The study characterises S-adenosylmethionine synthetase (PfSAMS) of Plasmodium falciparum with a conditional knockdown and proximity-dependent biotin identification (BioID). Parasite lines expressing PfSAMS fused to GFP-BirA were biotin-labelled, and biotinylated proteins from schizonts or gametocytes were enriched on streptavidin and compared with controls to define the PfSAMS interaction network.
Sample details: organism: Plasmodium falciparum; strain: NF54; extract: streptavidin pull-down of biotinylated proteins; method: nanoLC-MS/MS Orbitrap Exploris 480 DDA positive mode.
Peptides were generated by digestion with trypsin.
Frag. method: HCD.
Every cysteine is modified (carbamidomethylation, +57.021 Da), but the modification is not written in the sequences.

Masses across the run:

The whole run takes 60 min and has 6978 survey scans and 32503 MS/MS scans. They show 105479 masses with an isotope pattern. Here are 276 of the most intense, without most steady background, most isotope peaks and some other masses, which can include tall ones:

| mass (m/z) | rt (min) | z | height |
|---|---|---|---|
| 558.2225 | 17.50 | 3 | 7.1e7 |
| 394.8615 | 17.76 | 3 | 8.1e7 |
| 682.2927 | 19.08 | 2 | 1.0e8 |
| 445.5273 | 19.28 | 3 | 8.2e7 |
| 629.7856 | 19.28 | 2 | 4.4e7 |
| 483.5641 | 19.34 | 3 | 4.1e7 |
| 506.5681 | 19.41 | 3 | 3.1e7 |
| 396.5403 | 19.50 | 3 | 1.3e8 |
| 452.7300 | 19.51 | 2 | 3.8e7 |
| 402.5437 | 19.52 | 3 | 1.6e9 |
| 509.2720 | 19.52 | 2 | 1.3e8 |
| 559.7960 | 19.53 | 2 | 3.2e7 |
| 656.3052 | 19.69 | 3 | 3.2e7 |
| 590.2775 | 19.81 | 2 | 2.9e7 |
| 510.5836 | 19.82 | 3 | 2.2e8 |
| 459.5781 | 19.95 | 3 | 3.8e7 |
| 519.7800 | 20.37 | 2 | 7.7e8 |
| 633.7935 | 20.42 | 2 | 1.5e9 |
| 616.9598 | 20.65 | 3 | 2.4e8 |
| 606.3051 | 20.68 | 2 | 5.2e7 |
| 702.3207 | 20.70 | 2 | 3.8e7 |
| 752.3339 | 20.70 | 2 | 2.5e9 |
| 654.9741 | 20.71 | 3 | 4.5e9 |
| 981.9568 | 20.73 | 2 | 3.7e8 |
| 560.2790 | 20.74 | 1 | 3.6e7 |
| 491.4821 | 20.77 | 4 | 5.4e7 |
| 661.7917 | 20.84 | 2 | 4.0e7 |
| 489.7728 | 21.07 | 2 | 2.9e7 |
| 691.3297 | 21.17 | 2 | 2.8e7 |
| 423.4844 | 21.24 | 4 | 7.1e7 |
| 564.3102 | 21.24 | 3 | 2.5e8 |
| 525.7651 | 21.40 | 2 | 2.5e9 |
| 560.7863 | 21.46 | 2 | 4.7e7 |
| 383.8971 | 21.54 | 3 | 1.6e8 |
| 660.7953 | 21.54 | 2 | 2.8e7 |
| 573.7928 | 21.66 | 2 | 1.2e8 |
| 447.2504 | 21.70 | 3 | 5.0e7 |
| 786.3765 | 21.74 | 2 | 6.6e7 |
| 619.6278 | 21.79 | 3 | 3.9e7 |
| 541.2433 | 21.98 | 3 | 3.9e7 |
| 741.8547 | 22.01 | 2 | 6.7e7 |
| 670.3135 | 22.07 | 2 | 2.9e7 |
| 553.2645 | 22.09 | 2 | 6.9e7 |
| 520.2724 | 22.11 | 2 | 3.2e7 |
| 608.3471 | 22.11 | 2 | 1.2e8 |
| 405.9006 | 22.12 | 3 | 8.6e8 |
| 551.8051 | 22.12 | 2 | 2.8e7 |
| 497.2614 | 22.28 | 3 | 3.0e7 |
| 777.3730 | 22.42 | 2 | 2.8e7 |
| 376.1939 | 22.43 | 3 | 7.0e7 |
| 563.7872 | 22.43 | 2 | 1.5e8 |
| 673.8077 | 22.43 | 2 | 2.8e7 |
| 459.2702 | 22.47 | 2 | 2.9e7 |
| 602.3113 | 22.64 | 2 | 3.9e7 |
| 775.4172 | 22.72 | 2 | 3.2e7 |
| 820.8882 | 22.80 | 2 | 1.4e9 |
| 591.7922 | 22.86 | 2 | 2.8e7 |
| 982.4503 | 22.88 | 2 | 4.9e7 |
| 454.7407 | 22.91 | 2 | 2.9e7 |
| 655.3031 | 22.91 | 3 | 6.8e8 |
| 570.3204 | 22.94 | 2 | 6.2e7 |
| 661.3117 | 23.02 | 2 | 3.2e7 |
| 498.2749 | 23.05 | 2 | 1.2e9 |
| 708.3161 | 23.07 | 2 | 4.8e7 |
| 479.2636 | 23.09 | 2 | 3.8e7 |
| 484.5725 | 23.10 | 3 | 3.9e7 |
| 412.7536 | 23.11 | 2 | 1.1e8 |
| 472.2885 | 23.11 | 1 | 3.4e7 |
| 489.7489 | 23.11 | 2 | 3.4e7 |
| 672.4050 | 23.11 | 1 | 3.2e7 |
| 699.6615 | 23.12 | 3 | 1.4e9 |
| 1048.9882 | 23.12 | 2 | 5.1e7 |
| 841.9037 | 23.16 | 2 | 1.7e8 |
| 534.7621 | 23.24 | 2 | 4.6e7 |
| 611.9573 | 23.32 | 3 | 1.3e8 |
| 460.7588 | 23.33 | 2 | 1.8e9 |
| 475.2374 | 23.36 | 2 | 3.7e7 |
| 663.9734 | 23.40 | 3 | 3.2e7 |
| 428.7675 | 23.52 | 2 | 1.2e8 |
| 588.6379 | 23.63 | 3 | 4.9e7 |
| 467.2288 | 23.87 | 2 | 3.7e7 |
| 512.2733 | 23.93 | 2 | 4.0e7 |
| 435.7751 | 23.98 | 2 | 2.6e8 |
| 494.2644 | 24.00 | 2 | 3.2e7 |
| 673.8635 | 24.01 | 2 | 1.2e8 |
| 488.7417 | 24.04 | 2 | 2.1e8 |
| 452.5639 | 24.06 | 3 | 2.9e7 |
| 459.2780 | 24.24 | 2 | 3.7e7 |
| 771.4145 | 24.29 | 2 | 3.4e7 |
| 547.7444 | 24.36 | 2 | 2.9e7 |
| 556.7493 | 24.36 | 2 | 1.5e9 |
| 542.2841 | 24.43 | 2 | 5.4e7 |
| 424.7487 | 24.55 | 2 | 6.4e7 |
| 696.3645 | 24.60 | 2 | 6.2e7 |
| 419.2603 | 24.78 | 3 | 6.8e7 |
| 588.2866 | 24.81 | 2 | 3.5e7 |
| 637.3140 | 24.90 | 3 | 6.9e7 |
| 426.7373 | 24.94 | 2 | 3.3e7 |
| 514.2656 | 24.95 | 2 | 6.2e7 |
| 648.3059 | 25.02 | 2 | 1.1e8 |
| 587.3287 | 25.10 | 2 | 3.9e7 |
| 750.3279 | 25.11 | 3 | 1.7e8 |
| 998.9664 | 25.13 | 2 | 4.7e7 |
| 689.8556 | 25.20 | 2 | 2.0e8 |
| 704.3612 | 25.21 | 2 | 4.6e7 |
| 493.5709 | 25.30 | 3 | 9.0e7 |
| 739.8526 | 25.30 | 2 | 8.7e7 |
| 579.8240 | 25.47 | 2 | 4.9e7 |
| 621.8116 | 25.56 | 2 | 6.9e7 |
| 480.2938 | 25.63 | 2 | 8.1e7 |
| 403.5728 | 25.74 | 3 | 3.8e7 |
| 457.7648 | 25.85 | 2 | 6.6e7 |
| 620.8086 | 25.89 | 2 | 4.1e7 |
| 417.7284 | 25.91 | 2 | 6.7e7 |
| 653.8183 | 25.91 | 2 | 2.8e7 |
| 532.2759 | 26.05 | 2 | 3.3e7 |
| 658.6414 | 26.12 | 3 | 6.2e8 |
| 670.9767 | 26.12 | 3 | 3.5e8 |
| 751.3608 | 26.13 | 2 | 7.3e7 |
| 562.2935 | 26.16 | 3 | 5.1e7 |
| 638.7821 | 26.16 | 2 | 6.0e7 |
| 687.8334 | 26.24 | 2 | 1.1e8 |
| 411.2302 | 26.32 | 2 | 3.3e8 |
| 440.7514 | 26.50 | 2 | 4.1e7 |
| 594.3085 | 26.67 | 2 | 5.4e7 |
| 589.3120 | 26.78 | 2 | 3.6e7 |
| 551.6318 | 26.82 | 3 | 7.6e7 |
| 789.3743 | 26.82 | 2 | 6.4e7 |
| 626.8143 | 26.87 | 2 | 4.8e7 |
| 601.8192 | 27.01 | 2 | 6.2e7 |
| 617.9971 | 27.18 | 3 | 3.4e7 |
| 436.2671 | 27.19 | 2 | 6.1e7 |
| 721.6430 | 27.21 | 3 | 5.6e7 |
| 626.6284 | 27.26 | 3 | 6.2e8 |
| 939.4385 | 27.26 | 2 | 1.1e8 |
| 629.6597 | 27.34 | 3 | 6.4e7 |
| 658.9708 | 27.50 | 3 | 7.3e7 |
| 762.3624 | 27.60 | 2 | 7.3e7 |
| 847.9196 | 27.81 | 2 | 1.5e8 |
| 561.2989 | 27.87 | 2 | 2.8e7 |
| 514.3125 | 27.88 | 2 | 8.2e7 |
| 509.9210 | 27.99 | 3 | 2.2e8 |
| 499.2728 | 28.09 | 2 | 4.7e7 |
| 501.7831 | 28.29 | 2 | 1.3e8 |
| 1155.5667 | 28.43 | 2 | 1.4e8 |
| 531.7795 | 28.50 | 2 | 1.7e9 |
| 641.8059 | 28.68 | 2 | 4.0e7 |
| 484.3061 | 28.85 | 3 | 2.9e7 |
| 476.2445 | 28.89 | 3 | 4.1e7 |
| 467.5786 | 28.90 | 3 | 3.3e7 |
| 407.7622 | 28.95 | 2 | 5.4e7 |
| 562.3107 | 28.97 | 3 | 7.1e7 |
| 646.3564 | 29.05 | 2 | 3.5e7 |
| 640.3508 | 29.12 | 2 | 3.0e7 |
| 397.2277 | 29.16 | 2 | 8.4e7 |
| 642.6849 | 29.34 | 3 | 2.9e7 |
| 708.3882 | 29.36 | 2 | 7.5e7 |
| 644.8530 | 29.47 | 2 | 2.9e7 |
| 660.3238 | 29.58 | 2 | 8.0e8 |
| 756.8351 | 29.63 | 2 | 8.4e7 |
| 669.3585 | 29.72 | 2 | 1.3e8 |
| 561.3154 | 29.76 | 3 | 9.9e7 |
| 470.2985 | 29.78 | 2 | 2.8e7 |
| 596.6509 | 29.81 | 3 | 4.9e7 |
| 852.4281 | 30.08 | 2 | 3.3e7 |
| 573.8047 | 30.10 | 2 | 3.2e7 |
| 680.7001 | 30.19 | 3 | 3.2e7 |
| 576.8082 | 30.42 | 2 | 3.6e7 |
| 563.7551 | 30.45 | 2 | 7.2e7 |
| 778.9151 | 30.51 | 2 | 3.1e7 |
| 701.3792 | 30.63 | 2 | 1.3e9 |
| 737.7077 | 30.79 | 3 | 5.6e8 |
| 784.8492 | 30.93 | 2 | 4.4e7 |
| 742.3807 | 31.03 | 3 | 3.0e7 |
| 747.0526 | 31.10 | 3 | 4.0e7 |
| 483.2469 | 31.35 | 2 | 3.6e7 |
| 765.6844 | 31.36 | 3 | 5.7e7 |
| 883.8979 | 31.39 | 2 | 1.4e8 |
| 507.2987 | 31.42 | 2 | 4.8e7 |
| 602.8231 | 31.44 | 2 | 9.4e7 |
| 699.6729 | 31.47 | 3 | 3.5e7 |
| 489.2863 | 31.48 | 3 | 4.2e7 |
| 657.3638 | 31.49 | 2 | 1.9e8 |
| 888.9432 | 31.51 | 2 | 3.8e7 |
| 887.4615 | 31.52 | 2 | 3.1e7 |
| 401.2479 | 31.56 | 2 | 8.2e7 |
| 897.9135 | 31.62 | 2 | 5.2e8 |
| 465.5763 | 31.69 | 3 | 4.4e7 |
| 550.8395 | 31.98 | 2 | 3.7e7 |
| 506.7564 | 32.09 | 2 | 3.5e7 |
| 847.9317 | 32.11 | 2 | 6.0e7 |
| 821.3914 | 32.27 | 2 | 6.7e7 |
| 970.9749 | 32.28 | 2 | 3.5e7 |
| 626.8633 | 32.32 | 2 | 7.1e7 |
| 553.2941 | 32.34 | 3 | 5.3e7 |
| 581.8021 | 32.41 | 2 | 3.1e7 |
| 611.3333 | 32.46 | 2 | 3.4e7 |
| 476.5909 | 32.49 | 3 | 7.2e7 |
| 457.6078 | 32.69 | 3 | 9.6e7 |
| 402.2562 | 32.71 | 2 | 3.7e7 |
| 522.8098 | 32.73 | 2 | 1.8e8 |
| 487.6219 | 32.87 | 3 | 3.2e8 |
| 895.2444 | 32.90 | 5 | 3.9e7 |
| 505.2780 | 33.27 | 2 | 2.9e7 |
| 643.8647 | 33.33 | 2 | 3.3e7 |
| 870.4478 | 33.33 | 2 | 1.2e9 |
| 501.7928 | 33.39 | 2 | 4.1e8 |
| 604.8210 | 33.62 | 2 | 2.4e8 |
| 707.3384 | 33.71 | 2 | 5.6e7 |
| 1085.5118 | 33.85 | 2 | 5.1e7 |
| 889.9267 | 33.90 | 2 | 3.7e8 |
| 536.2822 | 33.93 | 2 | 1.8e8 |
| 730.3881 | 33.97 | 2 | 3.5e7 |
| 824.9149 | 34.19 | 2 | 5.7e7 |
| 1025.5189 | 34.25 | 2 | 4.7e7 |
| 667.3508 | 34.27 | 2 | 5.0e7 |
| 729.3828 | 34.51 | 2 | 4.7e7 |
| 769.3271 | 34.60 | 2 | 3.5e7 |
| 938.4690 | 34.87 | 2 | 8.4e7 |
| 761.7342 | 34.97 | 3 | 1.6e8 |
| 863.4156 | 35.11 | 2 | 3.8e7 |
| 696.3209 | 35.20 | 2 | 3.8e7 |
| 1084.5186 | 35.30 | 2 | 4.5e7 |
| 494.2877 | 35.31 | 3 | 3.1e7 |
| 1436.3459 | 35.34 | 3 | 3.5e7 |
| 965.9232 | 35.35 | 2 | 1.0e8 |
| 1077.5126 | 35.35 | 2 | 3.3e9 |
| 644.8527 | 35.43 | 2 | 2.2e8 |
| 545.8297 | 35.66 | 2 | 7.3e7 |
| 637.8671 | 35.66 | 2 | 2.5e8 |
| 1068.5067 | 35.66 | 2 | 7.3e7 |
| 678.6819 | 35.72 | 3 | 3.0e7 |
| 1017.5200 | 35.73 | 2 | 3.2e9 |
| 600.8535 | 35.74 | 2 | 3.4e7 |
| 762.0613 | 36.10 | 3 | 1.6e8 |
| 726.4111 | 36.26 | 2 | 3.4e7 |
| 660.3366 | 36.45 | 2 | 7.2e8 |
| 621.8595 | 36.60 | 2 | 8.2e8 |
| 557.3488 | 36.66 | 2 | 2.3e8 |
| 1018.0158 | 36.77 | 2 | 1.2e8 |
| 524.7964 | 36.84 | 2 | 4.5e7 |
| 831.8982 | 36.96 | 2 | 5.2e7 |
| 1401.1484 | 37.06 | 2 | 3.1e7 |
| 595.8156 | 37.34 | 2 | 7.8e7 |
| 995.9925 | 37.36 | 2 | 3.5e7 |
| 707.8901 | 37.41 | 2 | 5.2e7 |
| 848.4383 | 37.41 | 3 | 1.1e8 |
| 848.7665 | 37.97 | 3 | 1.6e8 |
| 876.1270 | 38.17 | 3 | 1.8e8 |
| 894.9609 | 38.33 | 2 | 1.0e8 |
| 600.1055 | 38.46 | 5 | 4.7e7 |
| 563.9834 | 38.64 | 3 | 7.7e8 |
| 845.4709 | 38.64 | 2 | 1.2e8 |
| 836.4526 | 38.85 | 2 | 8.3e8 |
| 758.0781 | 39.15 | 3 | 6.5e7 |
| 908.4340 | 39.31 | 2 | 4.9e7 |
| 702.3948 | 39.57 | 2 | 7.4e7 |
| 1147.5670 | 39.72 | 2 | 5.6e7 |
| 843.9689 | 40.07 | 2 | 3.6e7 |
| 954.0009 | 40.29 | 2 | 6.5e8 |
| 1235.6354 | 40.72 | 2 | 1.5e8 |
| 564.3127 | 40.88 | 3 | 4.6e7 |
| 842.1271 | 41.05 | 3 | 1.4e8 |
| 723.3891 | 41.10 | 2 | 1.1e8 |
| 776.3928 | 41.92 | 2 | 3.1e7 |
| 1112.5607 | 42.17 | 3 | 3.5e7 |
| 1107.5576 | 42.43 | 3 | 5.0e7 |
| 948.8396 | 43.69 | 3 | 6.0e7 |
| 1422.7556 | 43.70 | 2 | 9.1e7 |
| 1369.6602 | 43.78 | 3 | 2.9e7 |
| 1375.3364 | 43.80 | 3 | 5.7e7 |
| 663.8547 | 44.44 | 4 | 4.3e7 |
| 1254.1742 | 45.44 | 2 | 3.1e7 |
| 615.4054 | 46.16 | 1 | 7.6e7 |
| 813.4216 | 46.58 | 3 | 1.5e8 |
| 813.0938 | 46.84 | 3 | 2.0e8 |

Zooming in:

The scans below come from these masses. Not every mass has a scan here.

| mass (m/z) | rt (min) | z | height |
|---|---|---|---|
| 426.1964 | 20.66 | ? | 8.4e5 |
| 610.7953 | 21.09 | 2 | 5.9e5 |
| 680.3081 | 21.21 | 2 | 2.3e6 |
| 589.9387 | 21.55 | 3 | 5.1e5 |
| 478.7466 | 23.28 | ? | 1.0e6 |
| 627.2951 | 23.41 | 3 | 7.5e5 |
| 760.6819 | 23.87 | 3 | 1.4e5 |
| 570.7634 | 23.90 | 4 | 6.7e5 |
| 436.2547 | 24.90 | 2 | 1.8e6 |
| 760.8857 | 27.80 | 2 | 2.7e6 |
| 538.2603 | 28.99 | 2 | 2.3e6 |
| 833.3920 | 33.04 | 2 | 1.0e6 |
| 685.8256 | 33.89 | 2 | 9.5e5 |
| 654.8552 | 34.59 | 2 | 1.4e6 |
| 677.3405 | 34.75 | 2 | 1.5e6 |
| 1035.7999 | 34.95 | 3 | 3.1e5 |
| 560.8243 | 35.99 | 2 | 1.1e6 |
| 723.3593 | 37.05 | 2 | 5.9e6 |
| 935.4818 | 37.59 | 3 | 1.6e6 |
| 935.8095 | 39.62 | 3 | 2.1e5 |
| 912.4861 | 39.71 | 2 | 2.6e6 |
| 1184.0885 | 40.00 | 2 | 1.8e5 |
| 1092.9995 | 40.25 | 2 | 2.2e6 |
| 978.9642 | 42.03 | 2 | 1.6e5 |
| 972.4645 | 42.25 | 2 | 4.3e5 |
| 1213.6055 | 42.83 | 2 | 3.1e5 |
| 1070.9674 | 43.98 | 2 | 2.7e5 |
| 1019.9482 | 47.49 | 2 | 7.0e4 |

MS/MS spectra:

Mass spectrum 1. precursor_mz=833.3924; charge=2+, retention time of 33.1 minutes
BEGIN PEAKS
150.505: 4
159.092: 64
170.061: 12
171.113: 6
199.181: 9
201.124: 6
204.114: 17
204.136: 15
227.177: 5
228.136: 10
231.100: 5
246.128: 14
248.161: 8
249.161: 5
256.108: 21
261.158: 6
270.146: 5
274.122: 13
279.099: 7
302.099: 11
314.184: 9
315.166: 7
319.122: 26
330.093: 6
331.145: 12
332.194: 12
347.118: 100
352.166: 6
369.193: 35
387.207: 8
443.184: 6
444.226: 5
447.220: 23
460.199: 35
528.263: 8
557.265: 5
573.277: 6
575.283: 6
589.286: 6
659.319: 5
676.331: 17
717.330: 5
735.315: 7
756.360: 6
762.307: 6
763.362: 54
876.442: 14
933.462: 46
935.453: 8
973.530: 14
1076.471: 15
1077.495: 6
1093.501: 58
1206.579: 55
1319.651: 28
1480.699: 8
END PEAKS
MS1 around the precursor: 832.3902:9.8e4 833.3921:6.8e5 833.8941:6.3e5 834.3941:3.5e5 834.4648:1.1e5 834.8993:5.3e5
Assigned peaks: 204.136 -> y2+, 332.194 -> y3+, 447.220 -> y4+, 575.283 -> y5+, 676.331 -> y6+, 763.362 -> y7+, 876.442 -> y8+, 933.462 -> y9+, 1093.501 -> y10+, 1206.579 -> y11+, 1319.651 -> y12+, 347.118 -> b2+, 460.199 -> b3+, 573.277 -> b4+, 314.184 -> y3-H2O+, 315.166 -> y3-NH3+, 557.265 -> y5-H2O+, 1076.471 -> y10-NH3+, 319.122 -> a2+, 171.113 -> internal GI, 199.181 -> internal IL-CO, 201.124 -> internal IS, 227.177 -> internal IL, 246.128 -> internal CI-CO, 274.122 -> internal CI, 331.145 -> internal LCG, 387.207 -> internal CIL, 444.226 -> internal ILCG, 159.092 -> imm(W)
Likeliest peptide: WCILCGISTQDQGK [99%]

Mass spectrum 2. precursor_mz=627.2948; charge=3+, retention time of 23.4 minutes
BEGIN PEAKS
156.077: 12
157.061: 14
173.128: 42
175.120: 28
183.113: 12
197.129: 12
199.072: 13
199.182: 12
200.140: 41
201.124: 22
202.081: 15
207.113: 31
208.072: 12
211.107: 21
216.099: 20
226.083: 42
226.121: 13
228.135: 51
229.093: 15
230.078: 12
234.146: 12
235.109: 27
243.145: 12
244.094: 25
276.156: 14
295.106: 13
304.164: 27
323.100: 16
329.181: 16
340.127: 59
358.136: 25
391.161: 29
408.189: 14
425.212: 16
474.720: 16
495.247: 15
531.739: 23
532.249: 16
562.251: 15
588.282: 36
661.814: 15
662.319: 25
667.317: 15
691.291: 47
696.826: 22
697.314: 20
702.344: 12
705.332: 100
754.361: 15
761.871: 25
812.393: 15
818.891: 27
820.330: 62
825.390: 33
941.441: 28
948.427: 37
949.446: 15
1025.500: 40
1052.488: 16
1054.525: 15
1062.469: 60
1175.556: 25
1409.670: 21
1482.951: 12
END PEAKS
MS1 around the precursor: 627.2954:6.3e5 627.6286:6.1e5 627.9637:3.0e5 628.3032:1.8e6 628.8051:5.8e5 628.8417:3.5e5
Assigned peaks: 175.120 -> y1+, 304.164 -> y2+, 562.251 -> y4+, 691.291 -> y5+, 820.330 -> y6+, 948.427 -> y7+, 474.720 -> y7++, 1062.469 -> y8+, 531.739 -> y8++, 1175.556 -> y9+, 588.282 -> y9++, 661.814 -> y10++, 1409.670 -> y11+, 761.871 -> y12++, 818.891 -> y13++, 244.094 -> b2+, 358.136 -> b3+, 705.332 -> b6+, 696.826 -> y11-NH3++, 226.083 -> b2-H2O+, 340.127 -> b3-H2O+, 216.099 -> a2+, 173.128 -> internal IS-CO, 183.113 -> internal IS-H2O, 200.140 -> internal NI-CO, 201.124 -> internal IS, 207.113 -> internal SF-CO, 228.135 -> internal NI, 229.093 -> internal NN, 235.109 -> internal SF, 243.145 -> internal NK
Likeliest peptide: ENNISFLNKEEEEER [99%]

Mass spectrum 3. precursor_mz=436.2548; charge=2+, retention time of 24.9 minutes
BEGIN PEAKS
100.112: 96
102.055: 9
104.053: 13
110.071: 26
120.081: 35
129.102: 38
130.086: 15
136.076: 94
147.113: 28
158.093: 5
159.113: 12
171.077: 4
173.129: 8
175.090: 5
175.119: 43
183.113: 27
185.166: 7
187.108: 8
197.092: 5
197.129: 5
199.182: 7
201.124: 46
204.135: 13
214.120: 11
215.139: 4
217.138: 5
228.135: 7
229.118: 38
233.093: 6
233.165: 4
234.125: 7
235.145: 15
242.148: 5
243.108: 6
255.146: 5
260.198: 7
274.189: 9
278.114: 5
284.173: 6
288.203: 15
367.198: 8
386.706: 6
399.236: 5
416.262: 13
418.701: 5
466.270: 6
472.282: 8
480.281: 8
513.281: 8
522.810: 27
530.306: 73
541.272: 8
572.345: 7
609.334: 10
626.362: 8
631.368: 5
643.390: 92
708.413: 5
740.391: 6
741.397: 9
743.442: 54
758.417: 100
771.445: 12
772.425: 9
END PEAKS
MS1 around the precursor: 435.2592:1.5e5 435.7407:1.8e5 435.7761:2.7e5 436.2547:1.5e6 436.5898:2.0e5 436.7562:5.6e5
Assigned peaks: 175.119 -> y1+, 288.203 -> y2+, 416.262 -> y3+, 530.306 -> y4+, 643.390 -> y5+, 758.417 -> y6+, 229.118 -> b2+, 158.093 -> y1-NH3+, 399.236 -> y3-NH3+, 513.281 -> y4-NH3+, 626.362 -> y5-NH3+, 741.397 -> y6-NH3+, 201.124 -> a2+
Likeliest peptide: LDINQLR [98%]

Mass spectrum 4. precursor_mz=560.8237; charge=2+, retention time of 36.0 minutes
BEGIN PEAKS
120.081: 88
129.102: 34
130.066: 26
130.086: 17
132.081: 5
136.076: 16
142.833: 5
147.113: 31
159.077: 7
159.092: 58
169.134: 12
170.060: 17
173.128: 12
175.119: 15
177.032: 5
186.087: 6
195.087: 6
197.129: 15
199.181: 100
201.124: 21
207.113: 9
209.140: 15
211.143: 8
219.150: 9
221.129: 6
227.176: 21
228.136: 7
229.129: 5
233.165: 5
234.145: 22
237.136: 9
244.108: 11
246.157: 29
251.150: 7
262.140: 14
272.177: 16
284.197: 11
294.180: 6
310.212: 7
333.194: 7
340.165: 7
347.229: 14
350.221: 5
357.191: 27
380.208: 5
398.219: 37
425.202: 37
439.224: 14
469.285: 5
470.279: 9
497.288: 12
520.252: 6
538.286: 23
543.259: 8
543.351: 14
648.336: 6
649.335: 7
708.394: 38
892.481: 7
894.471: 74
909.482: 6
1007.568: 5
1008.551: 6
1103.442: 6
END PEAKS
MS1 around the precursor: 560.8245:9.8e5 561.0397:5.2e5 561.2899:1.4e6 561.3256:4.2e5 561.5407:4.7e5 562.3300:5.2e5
Assigned peaks: 147.113 -> y1+, 262.140 -> y2+, 425.202 -> y3+, 538.286 -> y4+, 708.394 -> y6+, 894.471 -> y7+, 227.176 -> b2+, 470.279 -> b4+, 129.102 -> y1-H2O+, 130.086 -> y1-NH3+, 439.224 -> y7-NH3++, 199.181 -> a2+, 244.108 -> internal WG, 284.197 -> internal GII, 357.191 -> internal IWG, 136.076 -> imm(Y), 159.092 -> imm(W)
Likeliest peptide: IIWGIIYDK [99%]

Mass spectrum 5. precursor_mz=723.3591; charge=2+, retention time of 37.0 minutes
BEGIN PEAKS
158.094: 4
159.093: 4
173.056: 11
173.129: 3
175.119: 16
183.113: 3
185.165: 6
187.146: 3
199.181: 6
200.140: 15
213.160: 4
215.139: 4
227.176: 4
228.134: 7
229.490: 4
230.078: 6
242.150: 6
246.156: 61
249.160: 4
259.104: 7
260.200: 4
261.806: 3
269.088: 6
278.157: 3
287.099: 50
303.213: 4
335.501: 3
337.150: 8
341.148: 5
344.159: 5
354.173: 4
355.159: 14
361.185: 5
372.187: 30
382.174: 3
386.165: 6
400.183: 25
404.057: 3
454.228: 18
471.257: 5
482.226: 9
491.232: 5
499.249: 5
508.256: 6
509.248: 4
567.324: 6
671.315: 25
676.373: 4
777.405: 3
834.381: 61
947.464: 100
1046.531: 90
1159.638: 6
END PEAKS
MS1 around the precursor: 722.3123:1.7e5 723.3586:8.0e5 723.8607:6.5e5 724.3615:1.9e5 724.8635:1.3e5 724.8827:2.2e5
Assigned peaks: 175.119 -> y1+, 246.156 -> y2+, 361.185 -> y3+, 508.256 -> y4+, 671.315 -> y5+, 834.381 -> y6+, 947.464 -> y7+, 1046.531 -> y8+, 173.056 -> b2+, 287.099 -> b3+, 400.183 -> b4+, 499.249 -> b5+, 158.094 -> y1-NH3+, 344.159 -> y3-NH3+, 269.088 -> b3-H2O+, 382.174 -> b4-H2O+, 482.226 -> b5-NH3+, 259.104 -> a3+, 372.187 -> a4+, 471.257 -> a5+, 185.165 -> internal IV-CO, 200.140 -> internal NI-CO, 213.160 -> internal IV, 228.134 -> internal NI, 230.078 -> internal DN
Likeliest peptide: GDNIVLYYFDAR [99%]

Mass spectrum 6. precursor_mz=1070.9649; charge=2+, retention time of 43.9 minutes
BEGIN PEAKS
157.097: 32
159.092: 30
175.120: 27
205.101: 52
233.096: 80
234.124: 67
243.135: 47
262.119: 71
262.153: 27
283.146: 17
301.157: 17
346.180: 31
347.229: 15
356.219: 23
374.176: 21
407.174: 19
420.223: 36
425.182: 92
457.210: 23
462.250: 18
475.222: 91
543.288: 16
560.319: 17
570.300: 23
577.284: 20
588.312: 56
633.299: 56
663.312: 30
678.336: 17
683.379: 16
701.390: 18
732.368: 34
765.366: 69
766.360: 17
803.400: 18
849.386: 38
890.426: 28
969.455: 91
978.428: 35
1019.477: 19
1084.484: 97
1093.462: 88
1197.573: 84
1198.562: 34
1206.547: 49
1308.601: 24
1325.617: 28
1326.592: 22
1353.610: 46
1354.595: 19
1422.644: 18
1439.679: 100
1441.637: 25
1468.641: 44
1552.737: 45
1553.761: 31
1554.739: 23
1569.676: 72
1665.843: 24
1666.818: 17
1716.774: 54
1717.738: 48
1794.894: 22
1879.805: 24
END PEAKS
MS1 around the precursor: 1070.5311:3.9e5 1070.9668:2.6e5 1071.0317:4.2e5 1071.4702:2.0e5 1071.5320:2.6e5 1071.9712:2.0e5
Assigned peaks: 175.120 -> y1+, 262.153 -> y2+, 420.223 -> y4+, 663.312 -> y6+, 849.386 -> y7+, 978.428 -> y8+, 1093.462 -> y9+, 1206.547 -> y10+, 1353.610 -> y11+, 1468.641 -> y12+, 1569.676 -> y13+, 1716.774 -> y14+, 262.119 -> b2+, 425.182 -> b3+, 1879.805 -> b15+, 407.174 -> b3-H2O+, 234.124 -> a2+, 159.092 -> imm(W)
Likeliest peptide: NFYFTDFIDEWQDSASR [99%]
Likely interfering peptide: TMLELLNQLDGFSTDDTVK/2 at m/z 1070.53, with 233.096 -> b2+, 346.180 -> b3+, 347.229 -> y3+, 475.222 -> b4+, 577.284 -> y5+, 588.312 -> b5+, 678.336 -> y6+, 701.390 -> b6+, 765.366 -> y7+, 969.455 -> y9+, 1084.484 -> y10+, 1197.573 -> y11+, 1439.679 -> y13+, 1665.843 -> y15+, 1794.894 -> y16+

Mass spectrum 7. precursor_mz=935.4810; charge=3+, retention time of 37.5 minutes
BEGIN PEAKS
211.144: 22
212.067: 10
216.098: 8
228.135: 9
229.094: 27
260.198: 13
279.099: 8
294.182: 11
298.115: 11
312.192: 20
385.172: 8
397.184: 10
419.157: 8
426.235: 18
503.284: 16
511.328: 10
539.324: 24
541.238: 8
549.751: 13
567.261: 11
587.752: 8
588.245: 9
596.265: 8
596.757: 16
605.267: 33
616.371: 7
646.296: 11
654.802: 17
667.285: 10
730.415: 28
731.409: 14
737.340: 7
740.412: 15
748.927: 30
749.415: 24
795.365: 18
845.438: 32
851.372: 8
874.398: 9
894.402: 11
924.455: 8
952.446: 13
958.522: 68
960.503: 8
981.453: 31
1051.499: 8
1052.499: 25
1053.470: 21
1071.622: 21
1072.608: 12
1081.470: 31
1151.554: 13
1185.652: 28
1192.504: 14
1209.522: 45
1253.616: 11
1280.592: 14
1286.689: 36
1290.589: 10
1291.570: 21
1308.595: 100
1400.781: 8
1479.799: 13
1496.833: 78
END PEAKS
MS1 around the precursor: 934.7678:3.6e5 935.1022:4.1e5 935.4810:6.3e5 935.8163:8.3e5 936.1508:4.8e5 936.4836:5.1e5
Assigned peaks: 260.198 -> y2+, 503.284 -> y4+, 616.371 -> y5+, 730.415 -> y6+, 845.438 -> y7+, 958.522 -> y8+, 1185.652 -> y10+, 1286.689 -> y11+, 1496.833 -> y13+, 748.927 -> y13++, 229.094 -> b2+, 737.340 -> b7+, 851.372 -> b8+, 1081.470 -> b10+, 541.238 -> b10++, 1209.522 -> b11+, 605.267 -> b11++, 1308.595 -> b12+, 654.802 -> b12++, 1479.799 -> y13-NH3+, 740.412 -> y13-NH3++, 212.067 -> b2-NH3+, 298.115 -> b3-H2O+, 397.184 -> b4-H2O+, 1192.504 -> b11-NH3+, 596.265 -> b11-H2O++, 596.757 -> b11-NH3++, 1290.589 -> b12-H2O+, 1291.570 -> b12-NH3+, 1053.470 -> a10+, 211.144 -> internal PL, 216.098 -> internal NT, 228.135 -> internal VQ, 294.182 -> internal PLT-H2O, 312.192 -> internal PLT, 426.235 -> internal PLTN, 539.324 -> internal PLTNI
Likeliest peptide: NNSVQGHNTEQVPLTNIIDNINEIK [99%]

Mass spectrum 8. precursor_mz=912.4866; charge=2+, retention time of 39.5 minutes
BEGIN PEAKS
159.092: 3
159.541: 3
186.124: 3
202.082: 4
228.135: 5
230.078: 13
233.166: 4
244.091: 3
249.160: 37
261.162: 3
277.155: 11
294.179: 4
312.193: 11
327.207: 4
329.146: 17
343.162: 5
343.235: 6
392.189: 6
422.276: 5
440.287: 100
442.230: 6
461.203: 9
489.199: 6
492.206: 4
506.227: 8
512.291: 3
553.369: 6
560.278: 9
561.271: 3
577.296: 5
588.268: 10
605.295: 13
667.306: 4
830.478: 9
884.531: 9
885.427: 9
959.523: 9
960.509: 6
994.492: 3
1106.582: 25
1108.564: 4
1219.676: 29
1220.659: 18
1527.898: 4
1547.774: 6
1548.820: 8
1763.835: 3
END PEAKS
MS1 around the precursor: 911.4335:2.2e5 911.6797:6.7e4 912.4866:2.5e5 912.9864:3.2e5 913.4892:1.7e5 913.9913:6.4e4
Assigned peaks: 343.235 -> y3+, 440.287 -> y4+, 553.369 -> y5+, 830.478 -> y7+, 959.523 -> y8+, 1106.582 -> y9+, 1219.676 -> y10+, 277.155 -> b2+, 506.227 -> b4+, 605.295 -> b5+, 994.492 -> b8+, 422.276 -> y4-H2O+, 489.199 -> b4-NH3+, 588.268 -> b5-NH3+, 249.160 -> a2+, 577.296 -> a5+, 202.082 -> internal DN-CO, 228.135 -> internal NL, 230.078 -> internal DN, 233.166 -> internal LF-CO, 261.162 -> internal LF, 329.146 -> internal DNV, 343.162 -> internal IDN, 442.230 -> internal IDNV
Likeliest peptide: YIDNVLFEYNLPPVK [99%]

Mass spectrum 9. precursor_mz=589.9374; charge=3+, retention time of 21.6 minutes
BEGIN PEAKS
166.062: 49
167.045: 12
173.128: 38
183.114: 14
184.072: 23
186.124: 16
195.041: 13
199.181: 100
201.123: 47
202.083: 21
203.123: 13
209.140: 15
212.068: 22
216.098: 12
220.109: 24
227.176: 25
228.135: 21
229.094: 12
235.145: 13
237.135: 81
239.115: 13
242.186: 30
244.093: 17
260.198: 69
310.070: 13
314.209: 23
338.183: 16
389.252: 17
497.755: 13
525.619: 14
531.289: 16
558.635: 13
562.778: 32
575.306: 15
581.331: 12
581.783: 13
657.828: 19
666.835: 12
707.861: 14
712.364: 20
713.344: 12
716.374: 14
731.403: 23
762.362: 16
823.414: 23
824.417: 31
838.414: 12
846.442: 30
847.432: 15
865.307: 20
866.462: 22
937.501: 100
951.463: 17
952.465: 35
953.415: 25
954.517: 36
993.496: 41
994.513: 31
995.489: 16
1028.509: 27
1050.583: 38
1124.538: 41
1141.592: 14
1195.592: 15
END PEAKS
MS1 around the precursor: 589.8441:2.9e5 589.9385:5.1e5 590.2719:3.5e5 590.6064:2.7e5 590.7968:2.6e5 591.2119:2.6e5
Assigned peaks: 389.252 -> y3+, 731.403 -> y6+, 846.442 -> y7+, 993.496 -> y8+, 1124.538 -> y9+, 562.778 -> y9++, 229.094 -> b2+, 212.068 -> b2-NH3+
Likeliest peptide: NNDSNVMFDDNINKK [90%]

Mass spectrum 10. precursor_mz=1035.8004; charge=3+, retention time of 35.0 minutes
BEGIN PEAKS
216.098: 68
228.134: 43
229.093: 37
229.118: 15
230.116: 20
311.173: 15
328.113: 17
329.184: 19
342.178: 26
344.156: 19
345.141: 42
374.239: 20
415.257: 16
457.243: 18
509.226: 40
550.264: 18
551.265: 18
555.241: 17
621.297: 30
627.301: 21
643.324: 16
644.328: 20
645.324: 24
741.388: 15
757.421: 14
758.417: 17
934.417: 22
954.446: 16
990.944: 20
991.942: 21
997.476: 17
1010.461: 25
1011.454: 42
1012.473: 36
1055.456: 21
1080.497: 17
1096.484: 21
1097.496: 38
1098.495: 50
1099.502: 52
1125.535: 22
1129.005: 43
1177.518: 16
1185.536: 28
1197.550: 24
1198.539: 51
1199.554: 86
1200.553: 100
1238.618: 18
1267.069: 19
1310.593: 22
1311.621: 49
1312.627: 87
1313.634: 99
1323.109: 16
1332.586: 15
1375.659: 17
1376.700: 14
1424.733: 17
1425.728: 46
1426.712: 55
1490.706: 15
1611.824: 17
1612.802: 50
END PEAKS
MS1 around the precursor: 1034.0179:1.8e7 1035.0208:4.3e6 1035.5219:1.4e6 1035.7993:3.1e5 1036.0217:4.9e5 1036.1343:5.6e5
Assigned peaks: 374.239 -> y3+, 997.476 -> y8+, 1125.535 -> y9+, 1238.618 -> y10+, 1490.706 -> y12+, 1055.456 -> y17++, 1185.536 -> y19++, 1267.069 -> y20++, 229.118 -> b2+, 555.241 -> b5-H2O+
Likeliest peptide: EVSQEYLFENMNMDHIQTNMNYNIK [90%]

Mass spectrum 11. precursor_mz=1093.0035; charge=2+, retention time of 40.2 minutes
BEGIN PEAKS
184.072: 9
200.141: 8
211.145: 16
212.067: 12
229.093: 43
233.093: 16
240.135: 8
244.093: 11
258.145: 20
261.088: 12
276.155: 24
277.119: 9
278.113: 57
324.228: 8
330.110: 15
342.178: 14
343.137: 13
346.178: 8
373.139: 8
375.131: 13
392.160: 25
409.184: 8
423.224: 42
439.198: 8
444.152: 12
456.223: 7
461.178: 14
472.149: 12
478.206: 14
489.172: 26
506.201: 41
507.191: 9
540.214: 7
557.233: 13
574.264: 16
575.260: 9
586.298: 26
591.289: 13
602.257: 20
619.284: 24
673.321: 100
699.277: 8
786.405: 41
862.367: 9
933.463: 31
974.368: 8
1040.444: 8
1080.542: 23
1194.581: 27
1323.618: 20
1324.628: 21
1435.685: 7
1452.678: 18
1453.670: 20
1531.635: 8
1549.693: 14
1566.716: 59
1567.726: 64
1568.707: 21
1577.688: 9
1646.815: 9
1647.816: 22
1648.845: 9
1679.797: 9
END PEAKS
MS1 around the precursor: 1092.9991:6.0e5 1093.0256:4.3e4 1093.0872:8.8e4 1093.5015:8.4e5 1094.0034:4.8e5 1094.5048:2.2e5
Assigned peaks: 276.155 -> y2+, 423.224 -> y3+, 673.321 -> y5+, 786.405 -> y6+, 933.463 -> y7+, 1080.542 -> y8+, 1194.581 -> y9+, 1323.618 -> y10+, 1452.678 -> y11+, 1566.716 -> y12+, 1679.797 -> y13+, 278.113 -> b2+, 392.160 -> b3+, 506.201 -> b4+, 619.284 -> b5+, 862.367 -> b7+, 258.145 -> y2-H2O+, 1549.693 -> y12-NH3+, 261.088 -> b2-NH3+, 375.131 -> b3-NH3+, 489.172 -> b4-NH3+, 602.257 -> b5-NH3+, 478.206 -> a4+, 591.289 -> a5+, 229.093 -> internal NN, 244.093 -> internal NE, 277.119 -> internal FE, 342.178 -> internal NNI, 343.137 -> internal NNN, 409.184 -> internal NFF, 456.223 -> internal NNNI, 1324.628 -> y10+ 13C, 1453.670 -> y11+ 13C, 1567.726 -> y12+ 13C
Likeliest peptide: YNNNINEENFFISYFEK [99%]

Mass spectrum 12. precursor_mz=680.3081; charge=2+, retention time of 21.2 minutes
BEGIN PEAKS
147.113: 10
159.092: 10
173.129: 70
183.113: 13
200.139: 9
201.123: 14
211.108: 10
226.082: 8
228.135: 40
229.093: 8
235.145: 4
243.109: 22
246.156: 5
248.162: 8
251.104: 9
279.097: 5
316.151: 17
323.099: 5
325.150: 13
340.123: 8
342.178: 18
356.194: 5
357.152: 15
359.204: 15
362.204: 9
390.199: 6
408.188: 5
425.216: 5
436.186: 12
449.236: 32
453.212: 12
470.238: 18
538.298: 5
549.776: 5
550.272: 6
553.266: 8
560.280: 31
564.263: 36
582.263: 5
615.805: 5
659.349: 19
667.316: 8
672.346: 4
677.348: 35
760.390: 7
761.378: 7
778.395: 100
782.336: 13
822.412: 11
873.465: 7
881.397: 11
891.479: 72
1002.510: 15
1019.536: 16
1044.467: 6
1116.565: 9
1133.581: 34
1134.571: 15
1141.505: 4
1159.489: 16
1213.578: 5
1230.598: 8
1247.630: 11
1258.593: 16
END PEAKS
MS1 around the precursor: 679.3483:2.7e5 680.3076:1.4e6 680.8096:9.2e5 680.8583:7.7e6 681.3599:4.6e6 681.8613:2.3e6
Assigned peaks: 147.113 -> y1+, 390.199 -> y3+, 553.266 -> y4+, 667.316 -> y5+, 782.336 -> y6+, 881.397 -> y7+, 1044.467 -> y8+, 1159.489 -> y9+, 201.123 -> b2+, 316.151 -> b3+, 325.150 -> y5-H2O++, 183.113 -> b2-H2O+, 560.280 -> b5-H2O+, 173.129 -> a2+
Likeliest peptide: SIDYVDNYNEK [99%]

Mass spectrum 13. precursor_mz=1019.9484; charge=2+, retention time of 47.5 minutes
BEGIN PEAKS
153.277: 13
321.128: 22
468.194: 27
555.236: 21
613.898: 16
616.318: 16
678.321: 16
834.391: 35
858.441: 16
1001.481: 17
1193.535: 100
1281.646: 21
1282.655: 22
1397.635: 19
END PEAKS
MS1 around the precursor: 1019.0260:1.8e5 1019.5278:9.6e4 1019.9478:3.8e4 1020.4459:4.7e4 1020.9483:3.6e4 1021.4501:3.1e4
Assigned peaks: 616.318 -> y6+, 834.391 -> y8+, 1193.535 -> y11+, 1397.635 -> y13+, 321.128 -> b2+, 468.194 -> b3+, 555.236 -> b4+
Likeliest peptide: [+42.0106]-MFFSSGFPFDSMGGQQAR [90%]

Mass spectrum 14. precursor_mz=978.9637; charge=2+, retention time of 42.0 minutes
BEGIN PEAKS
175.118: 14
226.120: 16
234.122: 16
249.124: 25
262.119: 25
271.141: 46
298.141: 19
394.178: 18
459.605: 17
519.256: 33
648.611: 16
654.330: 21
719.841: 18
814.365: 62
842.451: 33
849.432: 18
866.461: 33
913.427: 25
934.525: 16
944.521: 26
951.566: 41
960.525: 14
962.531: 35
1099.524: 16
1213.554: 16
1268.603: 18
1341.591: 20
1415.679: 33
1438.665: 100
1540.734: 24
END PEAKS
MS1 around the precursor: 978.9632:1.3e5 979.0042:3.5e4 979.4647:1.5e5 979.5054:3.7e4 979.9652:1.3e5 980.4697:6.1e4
Assigned peaks: 394.178 -> y3+, 654.330 -> y5+, 814.365 -> y6+, 913.427 -> y7+, 1099.524 -> y8+, 1213.554 -> y9+, 1341.591 -> y10+, 1438.665 -> y11+, 719.841 -> y11++, 271.141 -> b3+, 519.256 -> b5+, 226.120 -> internal PQ, 234.122 -> internal NF-CO, 249.124 -> internal FT, 262.119 -> internal NF
Likeliest peptide: GVNFTPQNWVCFLCSK [99%]

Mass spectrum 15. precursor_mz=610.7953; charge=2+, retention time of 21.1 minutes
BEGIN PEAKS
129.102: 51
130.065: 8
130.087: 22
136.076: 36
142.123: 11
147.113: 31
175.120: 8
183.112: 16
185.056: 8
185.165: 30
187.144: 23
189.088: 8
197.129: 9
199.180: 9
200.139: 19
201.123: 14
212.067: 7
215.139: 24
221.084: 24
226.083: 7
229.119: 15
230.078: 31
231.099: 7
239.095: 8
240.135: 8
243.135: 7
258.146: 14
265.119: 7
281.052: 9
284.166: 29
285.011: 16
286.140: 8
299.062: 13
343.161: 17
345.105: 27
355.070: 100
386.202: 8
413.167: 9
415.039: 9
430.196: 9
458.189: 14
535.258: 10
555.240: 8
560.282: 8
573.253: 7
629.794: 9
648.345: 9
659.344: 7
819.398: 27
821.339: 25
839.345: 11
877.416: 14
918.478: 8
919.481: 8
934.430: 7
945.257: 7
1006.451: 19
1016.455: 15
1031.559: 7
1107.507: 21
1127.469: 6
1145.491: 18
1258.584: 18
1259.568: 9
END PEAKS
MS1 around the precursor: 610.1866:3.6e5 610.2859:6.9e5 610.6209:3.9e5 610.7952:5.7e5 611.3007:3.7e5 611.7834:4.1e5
Assigned peaks: 147.113 -> y1+, 535.258 -> y4+, 648.345 -> y5+, 877.416 -> y7+, 1006.451 -> y8+, 1107.507 -> y9+, 215.139 -> b2+, 573.253 -> b5+, 129.102 -> y1-H2O+, 130.087 -> y1-NH3+, 258.146 -> y2-NH3+, 386.202 -> y3-H2O+, 430.196 -> y7-H2O++, 197.129 -> b2-H2O+, 555.240 -> b5-H2O+, 187.144 -> a2+, 343.161 -> internal NDL
Likeliest peptide: ITENDLMEQK [99%]

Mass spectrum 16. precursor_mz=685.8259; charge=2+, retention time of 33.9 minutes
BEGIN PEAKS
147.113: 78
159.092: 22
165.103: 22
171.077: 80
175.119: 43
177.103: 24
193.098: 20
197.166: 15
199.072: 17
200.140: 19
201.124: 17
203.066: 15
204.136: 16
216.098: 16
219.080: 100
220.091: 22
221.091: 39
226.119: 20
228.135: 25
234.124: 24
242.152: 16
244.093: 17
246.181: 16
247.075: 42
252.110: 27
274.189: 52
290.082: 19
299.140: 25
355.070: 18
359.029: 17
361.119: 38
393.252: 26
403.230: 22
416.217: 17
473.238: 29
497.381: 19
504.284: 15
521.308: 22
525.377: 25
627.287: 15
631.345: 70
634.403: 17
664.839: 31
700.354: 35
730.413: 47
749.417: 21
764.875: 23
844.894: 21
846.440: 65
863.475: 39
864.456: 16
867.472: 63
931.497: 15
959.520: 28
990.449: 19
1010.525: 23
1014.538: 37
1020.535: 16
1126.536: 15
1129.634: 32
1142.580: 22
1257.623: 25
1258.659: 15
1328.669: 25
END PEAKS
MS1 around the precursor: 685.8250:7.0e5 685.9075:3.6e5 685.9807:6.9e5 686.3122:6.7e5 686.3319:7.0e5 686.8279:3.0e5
Assigned peaks: 147.113 -> y1+, 246.181 -> y2+, 393.252 -> y3+, 521.308 -> y4+, 634.403 -> y5+, 749.417 -> y6+, 863.475 -> y7+, 1010.525 -> y8+, 247.075 -> b2+, 361.119 -> b3+, 504.284 -> y4-NH3+, 846.440 -> y7-NH3+, 219.080 -> a2+
Likeliest peptide: DMNFNDIQFVK [99%]
Likely interfering peptide: YGFCEAADQFHVLDEVR/3 at m/z 685.98, with 175.119 -> y1+, 221.091 -> b2+, 274.189 -> y2+, 403.230 -> y3+, 631.345 -> y5+, 730.413 -> y6+, 867.472 -> y7+, 1014.538 -> y8+, 1257.623 -> y10+, 1328.669 -> y11+

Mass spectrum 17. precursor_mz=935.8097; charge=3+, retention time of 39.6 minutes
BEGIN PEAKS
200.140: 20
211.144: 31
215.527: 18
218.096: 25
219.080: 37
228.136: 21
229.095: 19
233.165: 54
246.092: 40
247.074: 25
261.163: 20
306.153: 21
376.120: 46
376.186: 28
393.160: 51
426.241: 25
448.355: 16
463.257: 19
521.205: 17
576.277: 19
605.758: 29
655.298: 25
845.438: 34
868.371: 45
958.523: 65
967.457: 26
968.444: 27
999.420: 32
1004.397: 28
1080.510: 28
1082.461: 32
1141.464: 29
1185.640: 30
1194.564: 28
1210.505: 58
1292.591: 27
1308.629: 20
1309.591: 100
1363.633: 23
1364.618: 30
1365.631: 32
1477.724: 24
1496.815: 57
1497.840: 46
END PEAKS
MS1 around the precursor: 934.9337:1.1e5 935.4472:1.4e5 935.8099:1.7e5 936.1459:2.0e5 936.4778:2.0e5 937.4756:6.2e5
Against scan 7, the neutral mass is about 0.99 Da heavier. Recurring here: that scan's b2+, y7+, y8+, y10+ and y13+. Moved by the same mass, divided by the ion's charge: scan 7's b10+ to 1082.461, b11+ to 1210.505, b11++ to 605.758, b12+ to 1309.591, b12++ to 655.298.
Assigned peaks: 845.438 -> y7+, 958.523 -> y8+, 1185.640 -> y10+, 1496.815 -> y13+, 229.095 -> b2+, 1082.461 -> b10+, 1210.505 -> b11+, 605.758 -> b11++, 1309.591 -> b12+, 655.298 -> b12++
Likeliest peptide: NNSVQGHN[+0.9840]TEQVPLTNIIDNINEIK [60%]; alternatively NN[+0.9840]SVQGHNTEQVPLTNIIDNINEIK [15%]; alternatively NNSVQ[+0.9840]GHNTEQVPLTNIIDNINEIK [10%]; alternatively other [15%]

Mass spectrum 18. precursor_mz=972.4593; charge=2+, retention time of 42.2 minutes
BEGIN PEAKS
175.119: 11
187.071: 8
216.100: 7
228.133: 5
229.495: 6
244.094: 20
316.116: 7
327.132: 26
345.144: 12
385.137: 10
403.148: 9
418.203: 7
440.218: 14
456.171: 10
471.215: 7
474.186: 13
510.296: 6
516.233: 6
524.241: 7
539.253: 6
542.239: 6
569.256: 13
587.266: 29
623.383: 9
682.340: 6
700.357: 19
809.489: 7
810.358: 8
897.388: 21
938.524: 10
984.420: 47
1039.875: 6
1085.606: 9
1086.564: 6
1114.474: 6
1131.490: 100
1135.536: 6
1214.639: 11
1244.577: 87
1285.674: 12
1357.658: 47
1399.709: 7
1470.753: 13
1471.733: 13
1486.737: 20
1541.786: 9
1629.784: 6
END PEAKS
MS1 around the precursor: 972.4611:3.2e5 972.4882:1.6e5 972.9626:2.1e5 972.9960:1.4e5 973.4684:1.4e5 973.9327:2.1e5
Assigned peaks: 175.119 -> y1+, 418.203 -> y3+, 810.358 -> y6+, 897.388 -> y7+, 984.420 -> y8+, 1131.490 -> y9+, 1244.577 -> y10+, 1357.658 -> y11+, 1470.753 -> y12+, 1541.786 -> y13+, 187.071 -> b2+, 316.116 -> b3+, 403.148 -> b4+, 474.186 -> b5+, 587.266 -> b6+, 700.357 -> b7+, 1114.474 -> y9-NH3+, 385.137 -> b4-H2O+, 456.171 -> b5-H2O+, 569.256 -> b6-H2O+, 682.340 -> b7-H2O+
Likeliest peptide: ADESALLIFSSFNMNER [90%]
Likely interfering peptide: NETLSNAEFESVLSYLK/2 at m/z 972.49, with 244.094 -> b2+, 345.144 -> b3+, 510.296 -> y4+, 938.524 -> y8+, 1214.639 -> y10+, 1285.674 -> y11+, 1399.709 -> y12+, 1486.737 -> y13+

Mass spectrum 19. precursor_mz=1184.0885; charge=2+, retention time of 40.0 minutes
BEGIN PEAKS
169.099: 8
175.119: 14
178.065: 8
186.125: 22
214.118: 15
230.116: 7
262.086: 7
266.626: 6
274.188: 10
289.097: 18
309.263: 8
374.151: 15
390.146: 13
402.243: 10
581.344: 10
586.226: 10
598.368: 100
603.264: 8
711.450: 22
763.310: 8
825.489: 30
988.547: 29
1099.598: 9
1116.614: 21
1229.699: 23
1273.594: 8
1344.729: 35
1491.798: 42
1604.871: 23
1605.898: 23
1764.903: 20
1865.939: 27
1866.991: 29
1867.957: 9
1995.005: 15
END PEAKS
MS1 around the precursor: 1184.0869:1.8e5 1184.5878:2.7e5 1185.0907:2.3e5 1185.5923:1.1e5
Assigned peaks: 175.119 -> y1+, 274.188 -> y2+, 402.243 -> y3+, 598.368 -> y5+, 711.450 -> y6+, 825.489 -> y7+, 988.547 -> y8+, 1116.614 -> y9+, 1229.699 -> y10+, 1344.729 -> y11+, 1491.798 -> y12+, 1604.871 -> y13+, 1764.903 -> y14+, 1865.939 -> y15+, 214.118 -> b2+, 374.151 -> b3+, 603.264 -> b5+, 581.344 -> y5-NH3+, 1099.598 -> y9-NH3+, 586.226 -> b5-NH3+, 186.125 -> a2+, 262.086 -> internal TC, 289.097 -> internal CQ, 390.146 -> internal CQT
Likeliest peptide: NVCQTCLFDLQYNLPVQVR [99%]

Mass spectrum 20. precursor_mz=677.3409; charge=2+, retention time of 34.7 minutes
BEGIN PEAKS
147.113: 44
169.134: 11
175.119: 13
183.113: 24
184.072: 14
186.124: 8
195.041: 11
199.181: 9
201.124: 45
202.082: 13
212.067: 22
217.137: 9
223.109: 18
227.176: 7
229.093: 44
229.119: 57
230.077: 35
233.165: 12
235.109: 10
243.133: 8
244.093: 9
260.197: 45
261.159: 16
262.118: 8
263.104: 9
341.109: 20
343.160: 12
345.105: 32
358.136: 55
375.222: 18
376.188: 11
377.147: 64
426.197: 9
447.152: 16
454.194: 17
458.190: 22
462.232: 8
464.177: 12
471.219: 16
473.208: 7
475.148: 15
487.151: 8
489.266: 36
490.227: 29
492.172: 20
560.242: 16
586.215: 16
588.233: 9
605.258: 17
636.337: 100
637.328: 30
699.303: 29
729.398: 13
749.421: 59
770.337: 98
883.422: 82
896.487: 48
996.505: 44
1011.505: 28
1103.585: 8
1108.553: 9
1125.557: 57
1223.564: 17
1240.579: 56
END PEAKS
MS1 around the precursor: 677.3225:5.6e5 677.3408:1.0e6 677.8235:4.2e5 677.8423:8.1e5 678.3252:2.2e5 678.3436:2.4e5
Assigned peaks: 147.113 -> y1+, 260.197 -> y2+, 375.222 -> y3+, 489.266 -> y4+, 636.337 -> y5+, 749.421 -> y6+, 896.487 -> y7+, 1011.505 -> y8+, 1125.557 -> y9+, 1240.579 -> y10+, 229.119 -> b2+, 343.160 -> b3+, 458.190 -> b4+, 605.258 -> b5+, 1223.564 -> y10-NH3+, 588.233 -> b5-NH3+, 201.124 -> a2+, 202.082 -> internal DN-CO, 230.077 -> internal DN, 233.165 -> internal FI-CO, 235.109 -> internal DF-CO, 261.159 -> internal FI, 262.118 -> internal FN, 263.104 -> internal DF, 345.105 -> internal DND, 376.188 -> internal DFI, 377.147 -> internal NDF, 490.227 -> internal NDFI, 492.172 -> internal DNDF
Likeliest peptide: IDNDFIFNDIK [99%]

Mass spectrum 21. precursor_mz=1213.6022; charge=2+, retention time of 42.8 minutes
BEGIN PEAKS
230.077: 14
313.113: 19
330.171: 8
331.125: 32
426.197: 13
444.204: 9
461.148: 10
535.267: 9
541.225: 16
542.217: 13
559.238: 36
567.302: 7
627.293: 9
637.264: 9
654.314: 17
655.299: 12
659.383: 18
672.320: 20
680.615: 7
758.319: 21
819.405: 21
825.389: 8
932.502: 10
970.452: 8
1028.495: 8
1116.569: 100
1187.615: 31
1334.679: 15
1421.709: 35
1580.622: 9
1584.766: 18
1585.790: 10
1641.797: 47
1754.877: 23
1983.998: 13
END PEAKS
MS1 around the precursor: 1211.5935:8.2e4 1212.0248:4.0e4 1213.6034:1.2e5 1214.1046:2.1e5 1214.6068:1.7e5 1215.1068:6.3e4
Assigned peaks: 819.405 -> y7+, 1116.569 -> y10+, 1187.615 -> y11+, 1334.679 -> y12+, 1421.709 -> y13+, 1584.766 -> y14+, 1641.797 -> y15+, 1754.877 -> y16+, 230.077 -> b2+, 331.125 -> b3+, 444.204 -> b4+, 559.238 -> b5+, 672.320 -> b6+, 313.113 -> b3-H2O+, 426.197 -> b4-H2O+, 541.225 -> b5-H2O+, 542.217 -> b5-NH3+, 654.314 -> b6-H2O+, 655.299 -> b6-NH3+, 825.389 -> b8-NH3+, 461.148 -> internal CGQD
Likeliest peptide: DNTIDILGYSFAPSICGQDIVK [99%]

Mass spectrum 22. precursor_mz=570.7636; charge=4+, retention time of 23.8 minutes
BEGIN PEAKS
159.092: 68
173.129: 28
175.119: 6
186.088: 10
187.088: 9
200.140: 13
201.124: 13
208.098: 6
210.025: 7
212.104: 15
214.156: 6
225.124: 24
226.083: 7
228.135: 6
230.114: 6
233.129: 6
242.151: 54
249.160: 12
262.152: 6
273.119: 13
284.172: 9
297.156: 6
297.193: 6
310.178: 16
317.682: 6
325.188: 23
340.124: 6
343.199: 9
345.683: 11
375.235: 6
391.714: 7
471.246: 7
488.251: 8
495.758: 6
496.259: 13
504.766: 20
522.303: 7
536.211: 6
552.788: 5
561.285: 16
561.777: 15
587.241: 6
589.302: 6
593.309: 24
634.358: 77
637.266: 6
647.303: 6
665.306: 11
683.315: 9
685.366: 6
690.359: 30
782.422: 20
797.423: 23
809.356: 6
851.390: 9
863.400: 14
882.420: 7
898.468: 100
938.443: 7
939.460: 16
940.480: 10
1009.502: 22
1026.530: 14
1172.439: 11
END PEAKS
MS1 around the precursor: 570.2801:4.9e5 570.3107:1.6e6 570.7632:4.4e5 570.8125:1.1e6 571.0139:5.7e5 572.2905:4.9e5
Assigned peaks: 284.172 -> y2+, 496.259 -> y4+, 593.309 -> y5+, 297.156 -> y5++, 690.359 -> y6+, 345.683 -> y6++, 637.266 -> b6+, 536.211 -> b10-H2O++, 1172.439 -> b11-H2O+, 159.092 -> imm(W)
Likeliest peptide: TPDHADYDSSTIWTPPPDHK [90%]
Likely interfering peptide: IQTYPNIYK/2 at m/z 570.31, with 242.151 -> b2+, 310.178 -> y2+, 343.199 -> b3+, 634.358 -> y5+, 797.423 -> y6+, 898.468 -> y7+, 1026.530 -> y8+

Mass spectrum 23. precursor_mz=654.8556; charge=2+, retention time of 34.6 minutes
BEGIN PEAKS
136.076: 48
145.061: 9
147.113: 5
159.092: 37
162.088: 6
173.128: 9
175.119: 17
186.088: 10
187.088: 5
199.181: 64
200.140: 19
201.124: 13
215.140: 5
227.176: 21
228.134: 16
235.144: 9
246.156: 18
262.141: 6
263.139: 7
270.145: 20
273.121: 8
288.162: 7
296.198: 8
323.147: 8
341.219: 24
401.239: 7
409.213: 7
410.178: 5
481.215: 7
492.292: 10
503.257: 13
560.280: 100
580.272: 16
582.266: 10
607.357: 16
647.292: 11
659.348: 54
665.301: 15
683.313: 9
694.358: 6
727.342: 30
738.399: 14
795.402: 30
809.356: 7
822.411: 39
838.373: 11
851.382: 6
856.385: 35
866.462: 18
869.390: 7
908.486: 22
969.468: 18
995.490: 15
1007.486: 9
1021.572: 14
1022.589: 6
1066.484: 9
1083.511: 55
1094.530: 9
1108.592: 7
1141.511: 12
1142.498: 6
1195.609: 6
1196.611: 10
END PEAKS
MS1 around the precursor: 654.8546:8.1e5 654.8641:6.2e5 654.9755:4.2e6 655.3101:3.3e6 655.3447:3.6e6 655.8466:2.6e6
Assigned peaks: 175.119 -> y1+, 607.357 -> y5+, 738.399 -> y6+, 866.462 -> y7+, 995.490 -> y8+, 1108.592 -> y9+, 1195.609 -> y10+, 201.124 -> b2+, 296.198 -> b3-H2O+, 173.128 -> a2+, 136.076 -> imm(Y)
Likeliest peptide: LSLEQMGVLYR [99%]
Likely interfering peptide: IINIEFGNFDK/2 at m/z 655.35, with 147.113 -> y1+, 227.176 -> b2+, 262.141 -> y2+, 341.219 -> b3+, 580.272 -> y5+, 727.342 -> y6+, 856.385 -> y7+, 969.468 -> y8+, 1083.511 -> y9+

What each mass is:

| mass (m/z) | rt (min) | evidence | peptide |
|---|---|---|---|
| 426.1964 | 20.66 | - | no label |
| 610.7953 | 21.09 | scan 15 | ITENDLMEQK |
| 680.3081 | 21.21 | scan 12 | SIDYVDNYNEK |
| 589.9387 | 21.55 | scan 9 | NNDSNVMFDDNINKK |
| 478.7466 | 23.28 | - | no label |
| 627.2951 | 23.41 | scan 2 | ENNISFLNKEEEEER |
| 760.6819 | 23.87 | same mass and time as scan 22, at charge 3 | TPDHADYDSSTIWTPPPDHK |
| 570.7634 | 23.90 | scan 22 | TPDHADYDSSTIWTPPPDHK |
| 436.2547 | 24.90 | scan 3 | LDINQLR |
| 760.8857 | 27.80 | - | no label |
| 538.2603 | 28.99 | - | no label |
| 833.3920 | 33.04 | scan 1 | WCILCGISTQDQGK |
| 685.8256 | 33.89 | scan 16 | DMNFNDIQFVK |
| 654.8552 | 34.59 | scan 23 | LSLEQMGVLYR |
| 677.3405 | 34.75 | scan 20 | IDNDFIFNDIK |
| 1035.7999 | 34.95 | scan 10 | EVSQEYLFENMNMDHIQTNMNYNIK |
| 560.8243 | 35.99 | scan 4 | IIWGIIYDK |
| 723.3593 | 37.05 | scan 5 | GDNIVLYYFDAR |
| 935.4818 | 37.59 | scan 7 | NNSVQGHNTEQVPLTNIIDNINEIK |
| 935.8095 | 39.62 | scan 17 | NNSVQGHN[+0.9840]TEQVPLTNIIDNINEIK (site uncertain) |
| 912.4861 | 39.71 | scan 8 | YIDNVLFEYNLPPVK |
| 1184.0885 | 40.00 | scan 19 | NVCQTCLFDLQYNLPVQVR |
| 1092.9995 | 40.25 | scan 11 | YNNNINEENFFISYFEK |
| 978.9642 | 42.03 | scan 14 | GVNFTPQNWVCFLCSK |
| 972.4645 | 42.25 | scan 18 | ADESALLIFSSFNMNER |
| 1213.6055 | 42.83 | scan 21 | DNTIDILGYSFAPSICGQDIVK |
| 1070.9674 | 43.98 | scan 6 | NFYFTDFIDEWQDSASR |
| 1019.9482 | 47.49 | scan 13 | [+42.0106]-MFFSSGFPFDSMGGQQAR |